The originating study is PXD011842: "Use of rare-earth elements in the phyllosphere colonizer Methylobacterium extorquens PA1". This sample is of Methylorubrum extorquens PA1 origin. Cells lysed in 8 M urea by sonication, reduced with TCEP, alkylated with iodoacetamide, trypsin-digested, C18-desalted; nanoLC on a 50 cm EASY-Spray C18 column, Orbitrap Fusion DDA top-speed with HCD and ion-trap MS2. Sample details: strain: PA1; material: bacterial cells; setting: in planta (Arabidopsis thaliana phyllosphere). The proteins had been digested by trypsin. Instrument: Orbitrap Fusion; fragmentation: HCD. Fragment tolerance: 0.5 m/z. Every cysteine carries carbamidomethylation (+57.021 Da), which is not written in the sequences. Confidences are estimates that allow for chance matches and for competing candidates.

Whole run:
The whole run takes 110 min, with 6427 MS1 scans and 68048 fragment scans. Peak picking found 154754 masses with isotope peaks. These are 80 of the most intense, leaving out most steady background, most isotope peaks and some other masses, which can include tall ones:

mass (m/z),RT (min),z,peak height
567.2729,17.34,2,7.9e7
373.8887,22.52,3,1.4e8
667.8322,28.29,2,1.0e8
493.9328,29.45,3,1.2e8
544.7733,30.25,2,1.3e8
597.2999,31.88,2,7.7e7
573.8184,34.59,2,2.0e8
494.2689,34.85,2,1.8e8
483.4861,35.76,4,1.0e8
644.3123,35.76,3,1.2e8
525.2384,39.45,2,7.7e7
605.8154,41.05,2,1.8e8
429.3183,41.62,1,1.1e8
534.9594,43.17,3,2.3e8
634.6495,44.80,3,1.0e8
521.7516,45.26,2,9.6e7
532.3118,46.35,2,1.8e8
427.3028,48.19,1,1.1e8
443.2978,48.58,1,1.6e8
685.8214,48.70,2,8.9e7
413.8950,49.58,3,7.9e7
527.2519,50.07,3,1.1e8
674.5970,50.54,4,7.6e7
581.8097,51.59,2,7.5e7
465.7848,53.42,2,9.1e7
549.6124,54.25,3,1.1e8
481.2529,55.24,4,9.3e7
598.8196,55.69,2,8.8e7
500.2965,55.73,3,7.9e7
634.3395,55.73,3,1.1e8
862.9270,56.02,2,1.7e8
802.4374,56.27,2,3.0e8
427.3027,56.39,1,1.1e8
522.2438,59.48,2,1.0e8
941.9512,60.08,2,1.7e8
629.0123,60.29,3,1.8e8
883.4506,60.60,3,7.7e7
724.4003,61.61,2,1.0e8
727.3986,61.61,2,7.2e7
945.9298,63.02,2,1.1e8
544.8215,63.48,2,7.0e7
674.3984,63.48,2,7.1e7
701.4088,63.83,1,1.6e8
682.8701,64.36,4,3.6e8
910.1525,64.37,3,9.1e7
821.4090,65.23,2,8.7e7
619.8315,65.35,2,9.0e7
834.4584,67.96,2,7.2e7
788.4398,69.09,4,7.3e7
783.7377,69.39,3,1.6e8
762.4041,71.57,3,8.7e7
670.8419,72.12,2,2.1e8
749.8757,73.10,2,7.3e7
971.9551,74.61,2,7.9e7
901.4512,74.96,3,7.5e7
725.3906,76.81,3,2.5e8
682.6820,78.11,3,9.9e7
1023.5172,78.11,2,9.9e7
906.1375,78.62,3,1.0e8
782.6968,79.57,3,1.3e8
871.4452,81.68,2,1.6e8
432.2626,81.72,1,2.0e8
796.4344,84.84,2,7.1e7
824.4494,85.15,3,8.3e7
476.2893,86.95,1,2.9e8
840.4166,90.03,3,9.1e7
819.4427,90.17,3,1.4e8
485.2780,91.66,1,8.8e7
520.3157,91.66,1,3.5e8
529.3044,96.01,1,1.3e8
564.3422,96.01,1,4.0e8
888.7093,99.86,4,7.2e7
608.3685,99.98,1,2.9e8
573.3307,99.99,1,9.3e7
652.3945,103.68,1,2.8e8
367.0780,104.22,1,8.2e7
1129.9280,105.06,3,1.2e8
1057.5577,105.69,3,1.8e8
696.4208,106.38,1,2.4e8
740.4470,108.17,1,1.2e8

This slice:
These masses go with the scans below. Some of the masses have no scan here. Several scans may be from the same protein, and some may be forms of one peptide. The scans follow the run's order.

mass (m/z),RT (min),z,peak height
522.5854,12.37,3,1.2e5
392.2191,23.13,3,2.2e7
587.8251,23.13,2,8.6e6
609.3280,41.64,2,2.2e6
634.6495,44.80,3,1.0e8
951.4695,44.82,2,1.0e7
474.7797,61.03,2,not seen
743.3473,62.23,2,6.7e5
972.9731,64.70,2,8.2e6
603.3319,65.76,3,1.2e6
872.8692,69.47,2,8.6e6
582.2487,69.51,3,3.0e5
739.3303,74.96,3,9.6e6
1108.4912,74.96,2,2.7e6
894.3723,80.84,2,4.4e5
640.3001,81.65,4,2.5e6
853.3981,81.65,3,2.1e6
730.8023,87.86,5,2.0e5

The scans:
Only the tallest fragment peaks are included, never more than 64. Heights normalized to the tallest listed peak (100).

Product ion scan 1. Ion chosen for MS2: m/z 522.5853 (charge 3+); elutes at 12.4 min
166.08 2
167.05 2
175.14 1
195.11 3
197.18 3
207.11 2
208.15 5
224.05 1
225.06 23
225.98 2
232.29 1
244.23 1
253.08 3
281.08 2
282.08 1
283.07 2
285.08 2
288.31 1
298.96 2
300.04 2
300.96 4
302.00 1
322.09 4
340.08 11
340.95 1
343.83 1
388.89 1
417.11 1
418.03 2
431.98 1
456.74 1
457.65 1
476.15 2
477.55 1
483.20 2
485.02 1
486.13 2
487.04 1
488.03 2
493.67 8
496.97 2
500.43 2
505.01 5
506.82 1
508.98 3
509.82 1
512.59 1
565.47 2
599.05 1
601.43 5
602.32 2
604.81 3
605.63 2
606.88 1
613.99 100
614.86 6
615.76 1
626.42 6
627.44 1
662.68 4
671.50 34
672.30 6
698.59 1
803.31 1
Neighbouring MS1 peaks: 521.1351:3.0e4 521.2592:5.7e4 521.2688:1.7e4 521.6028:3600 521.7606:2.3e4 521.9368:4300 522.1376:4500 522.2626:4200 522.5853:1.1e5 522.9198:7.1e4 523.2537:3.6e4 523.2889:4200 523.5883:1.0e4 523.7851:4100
Assigned peaks:
ion	m/z
y13++	613.99
y14++	671.50
b2	225.06
b3	340.08
y7	601.43
b3-H2O	322.09
y11++	508.98
a2	197.18
b9++	483.20
y7 M+1	602.32
Leading candidate: SHDPLGRSDGGPASGR 0.50; alternatively SHDPIGRSDGGPASGR 0.50
Source protein: Uncharacterized protein (BK022_03290, A0A1S1P9C9, Methylorubrum extorquens)

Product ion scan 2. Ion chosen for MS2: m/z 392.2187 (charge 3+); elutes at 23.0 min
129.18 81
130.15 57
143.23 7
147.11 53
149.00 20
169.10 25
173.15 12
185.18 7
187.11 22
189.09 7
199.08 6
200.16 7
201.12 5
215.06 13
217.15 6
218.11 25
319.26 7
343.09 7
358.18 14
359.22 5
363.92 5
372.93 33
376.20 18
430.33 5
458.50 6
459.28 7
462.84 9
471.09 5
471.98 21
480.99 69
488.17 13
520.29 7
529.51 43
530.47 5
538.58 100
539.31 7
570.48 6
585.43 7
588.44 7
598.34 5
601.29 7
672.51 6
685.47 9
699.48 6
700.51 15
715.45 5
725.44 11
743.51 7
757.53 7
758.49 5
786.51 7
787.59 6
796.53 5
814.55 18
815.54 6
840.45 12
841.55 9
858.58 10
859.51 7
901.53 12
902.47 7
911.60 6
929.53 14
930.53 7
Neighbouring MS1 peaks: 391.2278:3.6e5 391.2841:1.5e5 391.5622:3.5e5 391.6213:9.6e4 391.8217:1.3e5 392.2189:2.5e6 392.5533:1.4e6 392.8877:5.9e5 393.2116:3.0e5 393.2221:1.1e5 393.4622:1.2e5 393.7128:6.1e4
Assigned peaks:
ion	m/z
y10++	538.58
y1-H2O	129.18
y9++	480.99
y1	147.11
y10-H2O++	529.51
y7++	372.93
y2	218.11
a2	187.11
y9-H2O++	471.98
y4	376.20
y4-H2O	358.18
b2	215.06
y6	588.44
y2-H2O	200.16
y3	319.26
y8++	430.33
Leading candidate: VDTDRIVGTAK 0.99
Source protein: CsbD-like domain-containing protein (BK022_13120, A0A1S1P3S1, Methylorubrum extorquens)

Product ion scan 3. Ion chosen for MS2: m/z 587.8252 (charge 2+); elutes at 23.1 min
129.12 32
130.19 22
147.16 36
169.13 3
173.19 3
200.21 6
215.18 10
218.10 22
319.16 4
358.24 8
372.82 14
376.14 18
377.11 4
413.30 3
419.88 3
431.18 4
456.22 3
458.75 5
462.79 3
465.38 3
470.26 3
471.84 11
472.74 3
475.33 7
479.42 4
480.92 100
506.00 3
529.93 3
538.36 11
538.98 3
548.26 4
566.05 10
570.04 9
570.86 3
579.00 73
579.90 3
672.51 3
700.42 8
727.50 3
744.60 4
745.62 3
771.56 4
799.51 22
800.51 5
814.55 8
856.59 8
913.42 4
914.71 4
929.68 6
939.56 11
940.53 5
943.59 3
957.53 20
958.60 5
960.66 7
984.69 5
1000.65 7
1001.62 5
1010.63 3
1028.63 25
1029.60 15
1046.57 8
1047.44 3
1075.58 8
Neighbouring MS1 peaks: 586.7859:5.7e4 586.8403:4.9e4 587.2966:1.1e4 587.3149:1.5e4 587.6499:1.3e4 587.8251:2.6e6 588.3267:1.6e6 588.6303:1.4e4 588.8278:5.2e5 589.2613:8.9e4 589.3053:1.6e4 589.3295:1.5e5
Same neutral mass as scan 2, at another charge and at about the same time. The peaks in common include scan 2's b2, y1, y2, y3, y4, y7++, y9++ and y10++.
Assigned peaks:
ion	m/z
y9++	480.92
p-H2O++	579.00
y1	147.16
y1-H2O	129.12
b10	1028.63
b7	799.51
y2	218.10
b9	957.53
y4	376.14
b10 M+1	1029.60
y7++	372.82
y10++	538.36
y9-H2O++	471.84
b9-H2O	939.56
b2	215.18
b8	856.59
y4-H2O	358.24
y10	1075.58
b6	700.42
y5	475.33
y9	960.66
y2-H2O	200.21
b9 M+1	958.60
b7 M+1	800.51
y7	744.60
y3	319.16
y4 M+1	377.11
b4	431.18
b10-H2O	1010.63
y7-NH3	727.50
b4-H2O	413.30
y9-NH3	943.59
Leading candidate: VDTDRIVGTAK 0.99
Source protein: CsbD-like domain-containing protein (BK022_13120, A0A1S1P3S1, Methylorubrum extorquens)

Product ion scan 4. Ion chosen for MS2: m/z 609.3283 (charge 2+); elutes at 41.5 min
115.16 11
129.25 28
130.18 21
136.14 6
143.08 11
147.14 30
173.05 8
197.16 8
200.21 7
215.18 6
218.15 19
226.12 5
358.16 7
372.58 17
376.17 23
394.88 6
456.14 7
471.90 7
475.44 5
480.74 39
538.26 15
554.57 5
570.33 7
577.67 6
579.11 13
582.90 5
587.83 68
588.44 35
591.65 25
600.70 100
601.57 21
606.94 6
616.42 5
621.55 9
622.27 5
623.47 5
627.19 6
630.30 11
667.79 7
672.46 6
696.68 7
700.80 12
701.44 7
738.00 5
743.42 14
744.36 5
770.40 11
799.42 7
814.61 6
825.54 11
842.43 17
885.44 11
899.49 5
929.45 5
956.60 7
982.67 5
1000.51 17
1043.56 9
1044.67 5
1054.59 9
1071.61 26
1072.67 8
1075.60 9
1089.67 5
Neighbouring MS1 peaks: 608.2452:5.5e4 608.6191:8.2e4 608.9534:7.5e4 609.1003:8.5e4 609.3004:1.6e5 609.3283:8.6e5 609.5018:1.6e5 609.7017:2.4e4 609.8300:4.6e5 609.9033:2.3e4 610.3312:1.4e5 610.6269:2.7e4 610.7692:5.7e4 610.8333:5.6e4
Relative to scan 3, this peptide measures about 43.01 Da heavier. Shared peaks include that scan's y1, y2, y4, y5, y9++, y10 and y10++. Shifted by that mass: scan 3's b6 to 743.42, b7 to 842.43, b8 to 899.49, b9 to 1000.51, b10 to 1071.61.
Assigned peaks:
ion	m/z
p-H2O++	600.70
y9++	480.74
y6	588.44
y1	147.14
b10	1071.61
y4	376.17
y2	218.15
b9	1000.51
b7	842.43
y10++	538.26
b6	743.42
b5	630.30
b1	143.08
a1	115.16
a10	1043.56
b10-NH3	1054.59
y10	1075.60
b10 M+1	1072.67
y2-H2O	200.21
y6-H2O	570.33
b4-H2O	456.14
y4-H2O	358.16
b6 M+1	744.36
y5	475.44
b8	899.49
Leading candidate: [+43.0058]-VDTDRIVGTAK 0.85
Source protein: CsbD-like domain-containing protein (BK022_13120, A0A1S1P3S1, Methylorubrum extorquens)

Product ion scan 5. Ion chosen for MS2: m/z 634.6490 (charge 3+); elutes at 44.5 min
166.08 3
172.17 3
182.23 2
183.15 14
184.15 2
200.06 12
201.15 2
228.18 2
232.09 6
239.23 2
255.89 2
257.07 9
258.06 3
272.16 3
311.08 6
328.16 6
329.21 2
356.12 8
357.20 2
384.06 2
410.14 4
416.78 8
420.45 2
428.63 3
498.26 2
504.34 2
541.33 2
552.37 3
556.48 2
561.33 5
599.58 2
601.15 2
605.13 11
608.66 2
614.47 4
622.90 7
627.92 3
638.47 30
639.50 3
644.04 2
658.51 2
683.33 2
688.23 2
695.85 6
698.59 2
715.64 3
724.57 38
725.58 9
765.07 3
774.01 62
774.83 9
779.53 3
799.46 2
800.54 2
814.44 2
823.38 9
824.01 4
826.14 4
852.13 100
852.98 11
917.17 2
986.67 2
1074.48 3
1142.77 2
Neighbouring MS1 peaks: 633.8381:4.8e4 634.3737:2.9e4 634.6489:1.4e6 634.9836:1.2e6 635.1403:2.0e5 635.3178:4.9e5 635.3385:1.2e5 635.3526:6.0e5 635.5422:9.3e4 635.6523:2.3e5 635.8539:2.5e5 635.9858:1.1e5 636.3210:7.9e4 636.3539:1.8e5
Assigned peaks:
ion	m/z
y17++	852.13
y15++	774.01
y14++	724.57
y12++	638.47
b2-NH3	183.15
b2	200.06
y16++	823.38
b3	257.07
y7++	416.78
b4	356.12
a4	328.16
y13++	695.85
y2	232.09
y5	561.33
y10-NH3	1074.48
b4 M+1	357.20
Leading candidate: AQGVVGDALGSDRDSLEGR 0.99
Source protein: CsbD-like domain-containing protein (BK022_13120, A0A1S1P3S1, Methylorubrum extorquens)

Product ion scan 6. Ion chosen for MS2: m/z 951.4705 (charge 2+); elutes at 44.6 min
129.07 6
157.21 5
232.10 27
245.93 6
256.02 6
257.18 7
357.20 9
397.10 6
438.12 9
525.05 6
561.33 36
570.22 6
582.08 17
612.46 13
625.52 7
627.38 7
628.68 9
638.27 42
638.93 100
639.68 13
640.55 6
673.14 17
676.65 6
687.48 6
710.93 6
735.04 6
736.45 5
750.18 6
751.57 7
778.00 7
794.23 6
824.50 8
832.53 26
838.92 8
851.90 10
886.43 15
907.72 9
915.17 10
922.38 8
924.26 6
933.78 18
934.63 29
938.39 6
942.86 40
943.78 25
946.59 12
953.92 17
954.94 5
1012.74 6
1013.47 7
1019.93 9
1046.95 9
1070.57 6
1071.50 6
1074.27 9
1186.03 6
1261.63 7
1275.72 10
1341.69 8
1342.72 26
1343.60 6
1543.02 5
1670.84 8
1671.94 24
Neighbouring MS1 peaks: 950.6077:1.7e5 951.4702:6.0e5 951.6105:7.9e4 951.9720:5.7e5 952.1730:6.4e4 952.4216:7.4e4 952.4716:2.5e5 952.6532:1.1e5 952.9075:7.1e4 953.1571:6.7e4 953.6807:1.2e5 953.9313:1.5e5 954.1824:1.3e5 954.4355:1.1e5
Same neutral mass as scan 5, at another charge and at about the same time. Shared peaks include that scan's b3, y2, y5, y12++ and y17++.
Assigned peaks:
ion	m/z
y12++	638.27
p-H2O++	942.86
y5	561.33
y2	232.10
y7	832.53
y17++	851.90
y12	1275.72
b5-NH3	438.12
b14	1341.69
b17	1670.84
b7	627.38
b3	257.18
b11-NH3	938.39
b12	1070.57
y1-H2O	157.21
Leading candidate: AQGVVGDALGSDRDSLEGR 0.90
Source protein: CsbD-like domain-containing protein (BK022_13120, A0A1S1P3S1, Methylorubrum extorquens)

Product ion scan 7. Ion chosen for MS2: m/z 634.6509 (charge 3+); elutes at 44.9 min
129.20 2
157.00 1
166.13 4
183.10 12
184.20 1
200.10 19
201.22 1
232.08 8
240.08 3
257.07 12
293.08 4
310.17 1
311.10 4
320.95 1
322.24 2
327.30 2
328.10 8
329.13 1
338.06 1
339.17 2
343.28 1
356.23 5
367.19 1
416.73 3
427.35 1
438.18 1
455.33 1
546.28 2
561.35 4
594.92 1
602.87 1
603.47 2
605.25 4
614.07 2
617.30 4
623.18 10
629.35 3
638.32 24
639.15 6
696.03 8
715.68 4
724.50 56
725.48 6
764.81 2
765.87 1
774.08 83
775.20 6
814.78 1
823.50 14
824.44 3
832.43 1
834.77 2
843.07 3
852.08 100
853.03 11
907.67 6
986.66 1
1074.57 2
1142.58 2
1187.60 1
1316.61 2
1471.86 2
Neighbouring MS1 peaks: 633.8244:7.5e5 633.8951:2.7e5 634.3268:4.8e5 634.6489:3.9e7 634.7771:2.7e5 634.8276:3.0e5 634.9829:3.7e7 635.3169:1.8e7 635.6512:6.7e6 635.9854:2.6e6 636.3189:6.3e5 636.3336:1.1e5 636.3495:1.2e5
The same neutral mass as scan 6, in a different charge state and at about the same time. The peaks in common include that scan's b3, y2, y5, y12++ and y17++.
Assigned peaks:
ion	m/z
y17++	852.08
y15++	774.08
y14++	724.50
y12++	638.32
b2	200.10
y16++	823.50
b3	257.07
b2-NH3	183.10
a4	328.10
y2	232.08
y13++	696.03
b4	356.23
y5	561.35
y12-H2O++	629.35
y7++	416.73
b3-NH3	240.08
y17-H2O++	843.07
y10-NH3	1074.57
y10++	546.28
Leading candidate: AQGVVGDALGSDRDSLEGR 0.99
Source protein: CsbD-like domain-containing protein (BK022_13120, A0A1S1P3S1, Methylorubrum extorquens)

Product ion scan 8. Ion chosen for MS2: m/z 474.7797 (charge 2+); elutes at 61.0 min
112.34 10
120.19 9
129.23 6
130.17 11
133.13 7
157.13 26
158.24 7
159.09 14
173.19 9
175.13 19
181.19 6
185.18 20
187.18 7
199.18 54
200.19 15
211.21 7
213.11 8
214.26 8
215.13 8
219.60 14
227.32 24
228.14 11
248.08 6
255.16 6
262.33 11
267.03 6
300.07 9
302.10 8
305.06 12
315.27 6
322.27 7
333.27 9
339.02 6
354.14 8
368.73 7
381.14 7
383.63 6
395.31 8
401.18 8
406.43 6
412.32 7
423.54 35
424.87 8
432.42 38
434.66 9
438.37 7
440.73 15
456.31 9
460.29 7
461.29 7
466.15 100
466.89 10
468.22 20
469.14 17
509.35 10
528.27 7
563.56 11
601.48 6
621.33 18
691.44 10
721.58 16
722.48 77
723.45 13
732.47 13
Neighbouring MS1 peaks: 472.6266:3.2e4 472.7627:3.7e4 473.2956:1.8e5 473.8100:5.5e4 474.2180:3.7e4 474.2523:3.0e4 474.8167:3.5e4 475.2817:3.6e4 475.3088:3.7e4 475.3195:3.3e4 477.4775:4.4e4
Assigned peaks:
ion	m/z
p-H2O++	466.15
y6	722.48
a2	199.18
y1-H2O	157.13
b2	227.32
y1	175.13
y5	621.33
y6 M+1	723.45
imm(F)	120.19
y2	322.27
Leading candidate: LLTGELFR 0.50
Source protein: Helix-turn-helix transcriptional regulator (KEC54_21535, A0AAX3WDN2, Methylorubrum extorquens), if the peptide is right

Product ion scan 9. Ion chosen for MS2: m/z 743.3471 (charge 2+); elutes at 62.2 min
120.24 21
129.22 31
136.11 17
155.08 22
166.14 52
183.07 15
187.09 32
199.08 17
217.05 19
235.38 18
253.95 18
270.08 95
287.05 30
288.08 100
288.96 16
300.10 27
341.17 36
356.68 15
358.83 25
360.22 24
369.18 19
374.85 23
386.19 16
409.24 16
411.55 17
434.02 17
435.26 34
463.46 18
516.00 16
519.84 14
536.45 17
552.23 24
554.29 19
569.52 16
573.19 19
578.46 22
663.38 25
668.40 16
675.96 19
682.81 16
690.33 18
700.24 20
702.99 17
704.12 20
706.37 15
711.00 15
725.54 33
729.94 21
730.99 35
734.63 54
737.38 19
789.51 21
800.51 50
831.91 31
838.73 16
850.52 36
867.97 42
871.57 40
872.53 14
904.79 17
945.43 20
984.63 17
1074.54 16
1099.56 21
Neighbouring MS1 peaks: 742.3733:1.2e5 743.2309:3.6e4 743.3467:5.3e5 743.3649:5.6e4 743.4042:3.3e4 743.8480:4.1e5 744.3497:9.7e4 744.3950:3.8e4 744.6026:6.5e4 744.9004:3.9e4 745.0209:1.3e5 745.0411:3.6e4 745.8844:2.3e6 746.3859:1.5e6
Assigned peaks:
ion	m/z
b3	288.08
b3-H2O	270.08
p-H2O++	734.63
y1	166.14
y7	800.51
y8	871.57
b2	187.09
imm(F)	120.24
y10	1099.56
b4-H2O	369.18
y9	984.63
b7-H2O	668.40
y8 M+1	872.53
Leading candidate: ADTVDLAPHAEAEF 0.99
Source protein: Uncharacterized protein (BK022_13130, A0A1S1P6T1, Methylorubrum extorquens)

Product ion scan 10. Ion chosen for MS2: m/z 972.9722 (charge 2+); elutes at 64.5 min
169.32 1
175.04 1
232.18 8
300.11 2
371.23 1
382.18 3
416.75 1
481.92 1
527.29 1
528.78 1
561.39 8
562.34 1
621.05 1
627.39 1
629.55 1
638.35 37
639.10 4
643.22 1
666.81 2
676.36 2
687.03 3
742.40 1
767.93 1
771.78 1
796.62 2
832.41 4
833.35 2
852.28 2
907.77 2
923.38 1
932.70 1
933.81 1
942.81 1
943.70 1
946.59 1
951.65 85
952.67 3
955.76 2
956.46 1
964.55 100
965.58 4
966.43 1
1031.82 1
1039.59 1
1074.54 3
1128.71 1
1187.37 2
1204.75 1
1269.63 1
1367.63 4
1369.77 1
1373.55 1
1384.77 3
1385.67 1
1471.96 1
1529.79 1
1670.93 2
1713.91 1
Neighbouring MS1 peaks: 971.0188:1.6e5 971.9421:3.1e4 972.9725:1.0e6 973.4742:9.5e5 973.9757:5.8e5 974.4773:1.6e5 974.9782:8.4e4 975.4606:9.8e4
Against scan 7, the neutral mass is about 43.00 Da heavier. The peaks in common include scan 7's y2, y5 and y12++. Shifted by that mass: scan 7's b3 to 300.11.
Assigned peaks:
ion	m/z
y12++	638.35
y5	561.39
y2	232.18
y7	832.41
b14-NH3	1367.63
b14	1384.77
y10-NH3	1074.54
y13-H2O++	687.03
b4-NH3	382.18
b3	300.11
y7 M+1	833.35
y6	676.36
y5 M+1	562.34
b14 M+1	1385.67
b13	1269.63
Leading candidate: [+43.0058]-AQGVVGDALGSDRDSLEGR 0.75
Source protein: CsbD-like domain-containing protein (BK022_13120, A0A1S1P3S1, Methylorubrum extorquens), if the peptide is right

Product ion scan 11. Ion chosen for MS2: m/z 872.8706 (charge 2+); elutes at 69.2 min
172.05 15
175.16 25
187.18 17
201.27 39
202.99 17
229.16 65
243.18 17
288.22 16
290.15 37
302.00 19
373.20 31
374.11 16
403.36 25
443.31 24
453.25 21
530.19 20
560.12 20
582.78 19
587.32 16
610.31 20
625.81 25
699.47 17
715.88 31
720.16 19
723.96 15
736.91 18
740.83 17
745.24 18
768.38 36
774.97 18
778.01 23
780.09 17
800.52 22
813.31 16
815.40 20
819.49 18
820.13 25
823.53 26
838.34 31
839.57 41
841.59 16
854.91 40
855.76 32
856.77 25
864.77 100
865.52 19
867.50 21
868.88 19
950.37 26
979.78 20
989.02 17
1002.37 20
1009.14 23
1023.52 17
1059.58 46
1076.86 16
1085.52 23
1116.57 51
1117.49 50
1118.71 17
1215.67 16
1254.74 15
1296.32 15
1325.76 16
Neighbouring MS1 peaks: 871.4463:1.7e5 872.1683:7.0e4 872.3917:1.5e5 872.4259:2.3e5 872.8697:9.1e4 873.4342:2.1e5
Assigned peaks:
ion	m/z
p-NH3++	864.77
b2	229.16
y10	1116.57
y9	1059.58
y7	839.57
a2	201.27
y2	290.15
y6	768.38
y1	175.16
y3	453.25
y15++	815.40
y8	1002.37
b5	530.19
y11	1215.67
Leading candidate: DIADDVGGYAEDAYDR 0.99
Source protein: CsbD-like domain-containing protein (BK022_13120, A0A1S1P3S1, Methylorubrum extorquens)

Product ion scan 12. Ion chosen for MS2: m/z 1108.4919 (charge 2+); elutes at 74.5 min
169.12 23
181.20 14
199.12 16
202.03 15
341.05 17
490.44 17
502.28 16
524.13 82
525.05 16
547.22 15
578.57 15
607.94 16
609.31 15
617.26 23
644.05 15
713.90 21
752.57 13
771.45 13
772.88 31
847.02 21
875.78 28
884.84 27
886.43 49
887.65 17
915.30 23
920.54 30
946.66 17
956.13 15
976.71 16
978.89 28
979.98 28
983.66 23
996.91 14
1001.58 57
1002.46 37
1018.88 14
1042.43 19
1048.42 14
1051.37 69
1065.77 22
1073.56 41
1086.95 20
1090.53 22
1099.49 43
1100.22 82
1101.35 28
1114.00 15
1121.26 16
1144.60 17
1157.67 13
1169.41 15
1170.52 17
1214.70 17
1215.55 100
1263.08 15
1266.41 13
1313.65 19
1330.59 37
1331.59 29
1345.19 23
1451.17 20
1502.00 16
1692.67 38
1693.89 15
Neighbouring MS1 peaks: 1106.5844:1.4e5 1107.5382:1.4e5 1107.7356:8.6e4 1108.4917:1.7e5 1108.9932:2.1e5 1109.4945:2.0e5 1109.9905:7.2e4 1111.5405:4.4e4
Against scan 11, the neutral mass is about 471.24 Da heavier. The peaks in common include scan 11's y11. Shifted by that mass, divided by the ion's charge: scan 11's b5 to 1001.58 (b9 here), y15++ to 1051.37 (y19++ here).
Assigned peaks:
ion	m/z
y11	1215.55
y4	524.13
y19++	1051.37
b9	1001.58
b8	886.43
p-H2O++	1099.49
b16	1692.67
y12	1330.59
y12 M+1	1331.59
b16++	847.02
b12	1214.70
b2-H2O	199.12
y4 M+1	525.05
b7	771.45
b11	1157.67
Leading candidate: DTVRDIADDVGGYAEDAYDR 0.90
Source protein: CsbD-like domain-containing protein (BK022_13120, A0A1S1P3S1, Methylorubrum extorquens)

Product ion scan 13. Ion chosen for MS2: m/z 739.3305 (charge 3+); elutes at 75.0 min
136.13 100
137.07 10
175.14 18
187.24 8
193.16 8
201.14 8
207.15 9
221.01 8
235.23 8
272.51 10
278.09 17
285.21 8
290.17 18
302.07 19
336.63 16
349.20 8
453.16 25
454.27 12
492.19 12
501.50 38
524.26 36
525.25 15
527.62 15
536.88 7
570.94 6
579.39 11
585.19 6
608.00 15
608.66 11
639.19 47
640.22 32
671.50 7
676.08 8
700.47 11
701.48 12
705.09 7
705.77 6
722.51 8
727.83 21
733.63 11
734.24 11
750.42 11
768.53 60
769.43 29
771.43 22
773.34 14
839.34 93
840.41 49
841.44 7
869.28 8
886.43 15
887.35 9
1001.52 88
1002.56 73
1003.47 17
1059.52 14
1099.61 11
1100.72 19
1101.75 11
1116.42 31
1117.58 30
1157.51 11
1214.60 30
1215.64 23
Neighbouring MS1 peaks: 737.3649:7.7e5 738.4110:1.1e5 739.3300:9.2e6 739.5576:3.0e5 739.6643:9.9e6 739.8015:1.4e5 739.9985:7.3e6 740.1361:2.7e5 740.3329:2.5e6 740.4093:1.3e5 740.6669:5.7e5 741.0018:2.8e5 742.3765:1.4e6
The same neutral mass as scan 12, in a different charge state and at about the same time. The peaks in common include scan 12's b7, b8, b9, b11, b12 and y4.
Assigned peaks:
ion	m/z
imm(Y)	136.13
y7	839.34
b9	1001.52
y6	768.53
y7 M+1	840.41
y5	639.19
b9++	501.50
y4	524.26
y10	1116.42
b12	1214.60
y6 M+1	769.43
y3	453.16
b7	771.43
b10	1100.72
y1	175.14
y2	290.17
b12++	608.00
y4 M+1	525.25
b8	886.43
y9	1059.52
b10 M+1	1101.75
y11++	608.66
b11	1157.51
b11++	579.39
p-H2O+++	733.63
b6	700.47
b8 M+1	887.35
Leading candidate: DTVRDIADDVGGYAEDAYDR 0.99
Source protein: CsbD-like domain-containing protein (BK022_13120, A0A1S1P3S1, Methylorubrum extorquens)

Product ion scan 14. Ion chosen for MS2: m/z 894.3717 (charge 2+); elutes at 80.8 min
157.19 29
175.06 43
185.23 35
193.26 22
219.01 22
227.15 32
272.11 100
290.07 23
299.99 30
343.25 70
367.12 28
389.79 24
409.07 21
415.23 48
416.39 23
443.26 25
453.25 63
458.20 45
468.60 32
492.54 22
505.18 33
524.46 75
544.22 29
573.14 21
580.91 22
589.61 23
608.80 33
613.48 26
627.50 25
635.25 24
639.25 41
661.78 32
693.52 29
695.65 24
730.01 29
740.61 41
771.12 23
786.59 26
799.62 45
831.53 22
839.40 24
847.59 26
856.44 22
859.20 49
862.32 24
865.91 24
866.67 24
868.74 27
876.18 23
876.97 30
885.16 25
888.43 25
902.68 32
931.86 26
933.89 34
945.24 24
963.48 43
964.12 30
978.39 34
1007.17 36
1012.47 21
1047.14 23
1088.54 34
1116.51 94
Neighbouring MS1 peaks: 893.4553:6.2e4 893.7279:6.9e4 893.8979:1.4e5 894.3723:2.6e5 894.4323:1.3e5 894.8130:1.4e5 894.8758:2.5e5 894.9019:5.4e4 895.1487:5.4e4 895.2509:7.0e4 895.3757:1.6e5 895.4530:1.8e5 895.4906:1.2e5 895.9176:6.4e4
Compared with scan 11, the neutral mass is about 43.00 Da heavier. Shared peaks include that scan's y1, y2, y3, y7 and y10. Moved by the same mass: that scan's b2 to 272.11, b5 to 573.14.
Assigned peaks:
ion	m/z
b2	272.11
y10	1116.51
y4	524.46
b3	343.25
y3	453.25
b4	458.20
y1	175.06
y5	639.25
y1-H2O	157.19
y7	839.40
y2	290.07
b5	573.14
Leading candidate: [+43.0058]-DIADDVGGYAEDAYDR 0.90
Source protein: CsbD-like domain-containing protein (BK022_13120, A0A1S1P3S1, Methylorubrum extorquens)

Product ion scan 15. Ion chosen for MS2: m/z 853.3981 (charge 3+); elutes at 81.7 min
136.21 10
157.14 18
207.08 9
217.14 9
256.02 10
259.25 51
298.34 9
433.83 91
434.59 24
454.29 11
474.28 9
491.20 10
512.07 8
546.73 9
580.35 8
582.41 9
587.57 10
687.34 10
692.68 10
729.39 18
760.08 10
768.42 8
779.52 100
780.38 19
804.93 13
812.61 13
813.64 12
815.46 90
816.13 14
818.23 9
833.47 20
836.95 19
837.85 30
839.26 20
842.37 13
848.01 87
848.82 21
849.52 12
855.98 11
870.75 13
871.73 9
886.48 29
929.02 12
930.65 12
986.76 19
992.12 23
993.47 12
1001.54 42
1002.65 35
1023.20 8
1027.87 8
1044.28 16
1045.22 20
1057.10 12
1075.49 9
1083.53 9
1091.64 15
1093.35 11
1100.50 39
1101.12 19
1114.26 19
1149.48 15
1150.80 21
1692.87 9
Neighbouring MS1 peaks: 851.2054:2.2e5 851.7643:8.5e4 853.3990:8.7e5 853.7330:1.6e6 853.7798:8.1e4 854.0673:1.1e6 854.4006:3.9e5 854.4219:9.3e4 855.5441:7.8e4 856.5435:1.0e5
Compared with scan 13, this peptide measures about 342.20 Da heavier. The peaks in common include scan 13's b8, b9 and b10. Shifted by that mass, divided by the ion's charge: scan 13's y11++ to 779.52 (y14++ here).
Assigned peaks:
ion	m/z
y14++	779.52
y7++	433.83
y22+++	815.46
y4++	259.25
b9	1001.54
b10	1100.50
b16-H2O++	837.85
b8	886.48
y15++	836.95
y18++	986.76
y1-H2O	157.14
y19++	1044.28
b21++	1149.48
y7-NH3	849.52
b4-H2O	454.29
y8++	491.20
imm(Y)	136.21
b2	217.14
b10-NH3	1083.53
b16	1692.87
Leading candidate: DTVRDIADDVGGYAEDAYDRVSR 0.90
Source protein: CsbD-like domain-containing protein (BK022_13120, A0A1S1P3S1, Methylorubrum extorquens)

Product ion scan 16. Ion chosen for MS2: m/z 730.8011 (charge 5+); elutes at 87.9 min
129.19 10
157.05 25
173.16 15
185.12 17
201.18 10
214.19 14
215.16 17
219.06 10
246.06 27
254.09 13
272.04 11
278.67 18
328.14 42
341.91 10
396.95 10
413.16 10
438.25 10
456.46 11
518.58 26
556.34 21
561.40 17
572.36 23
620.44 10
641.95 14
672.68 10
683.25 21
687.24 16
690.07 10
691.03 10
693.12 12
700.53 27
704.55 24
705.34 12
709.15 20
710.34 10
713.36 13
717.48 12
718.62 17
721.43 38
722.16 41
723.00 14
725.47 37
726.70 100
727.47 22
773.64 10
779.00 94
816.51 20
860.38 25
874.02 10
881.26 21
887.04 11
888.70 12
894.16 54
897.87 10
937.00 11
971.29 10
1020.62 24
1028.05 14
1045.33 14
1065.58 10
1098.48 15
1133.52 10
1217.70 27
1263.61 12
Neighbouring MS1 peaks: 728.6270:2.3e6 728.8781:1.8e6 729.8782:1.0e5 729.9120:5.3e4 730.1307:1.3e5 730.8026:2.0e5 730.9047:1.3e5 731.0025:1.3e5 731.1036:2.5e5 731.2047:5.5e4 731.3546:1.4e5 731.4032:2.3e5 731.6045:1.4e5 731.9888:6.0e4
Assigned peaks: -
Leading candidate: no confident match

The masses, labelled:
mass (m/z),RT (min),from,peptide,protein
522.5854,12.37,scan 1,SHDPLGRSDGGPASGR (I or L uncertain),Uncharacterized protein (A0A1S1P9C9)
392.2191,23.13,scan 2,VDTDRIVGTAK,CsbD-like domain-containing protein (A0A1S1P3S1)
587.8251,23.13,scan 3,VDTDRIVGTAK,CsbD-like domain-containing protein (A0A1S1P3S1)
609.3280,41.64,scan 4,[+43.0058]-VDTDRIVGTAK,CsbD-like domain-containing protein (A0A1S1P3S1)
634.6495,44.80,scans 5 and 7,AQGVVGDALGSDRDSLEGR,CsbD-like domain-containing protein (A0A1S1P3S1)
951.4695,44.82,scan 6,AQGVVGDALGSDRDSLEGR,CsbD-like domain-containing protein (A0A1S1P3S1)
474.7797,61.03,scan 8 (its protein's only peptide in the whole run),LLTGELFR (uncertain),"Helix-turn-helix transcriptional regulator (A0AAX3WDN2), if the peptide is right (rests on one peptide)"
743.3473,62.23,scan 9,ADTVDLAPHAEAEF,Uncharacterized protein (A0A1S1P6T1)
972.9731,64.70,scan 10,[+43.0058]-AQGVVGDALGSDRDSLEGR (uncertain),"CsbD-like domain-containing protein (A0A1S1P3S1), if the peptide is right"
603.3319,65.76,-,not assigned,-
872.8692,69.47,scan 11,DIADDVGGYAEDAYDR,CsbD-like domain-containing protein (A0A1S1P3S1)
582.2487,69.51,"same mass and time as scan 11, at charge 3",DIADDVGGYAEDAYDR,CsbD-like domain-containing protein (A0A1S1P3S1)
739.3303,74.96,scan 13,DTVRDIADDVGGYAEDAYDR,CsbD-like domain-containing protein (A0A1S1P3S1)
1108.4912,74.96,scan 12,DTVRDIADDVGGYAEDAYDR,CsbD-like domain-containing protein (A0A1S1P3S1)
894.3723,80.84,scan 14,[+43.0058]-DIADDVGGYAEDAYDR,CsbD-like domain-containing protein (A0A1S1P3S1)
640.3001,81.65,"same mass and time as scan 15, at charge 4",DTVRDIADDVGGYAEDAYDRVSR,CsbD-like domain-containing protein (A0A1S1P3S1)
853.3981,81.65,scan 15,DTVRDIADDVGGYAEDAYDRVSR,CsbD-like domain-containing protein (A0A1S1P3S1)
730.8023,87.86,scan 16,not assigned,-

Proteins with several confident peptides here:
- Scans 2, 3, 4, 5, 6, 7, 11, 12, 13, 14 and 15: 5 peptides of CsbD-like domain-containing protein (BK022_13120, A0A1S1P3S1, Methylorubrum extorquens). These scans cover residues 2-12, 18-36 and 53-75 of its 118 residues. Scan 10 may belong here too.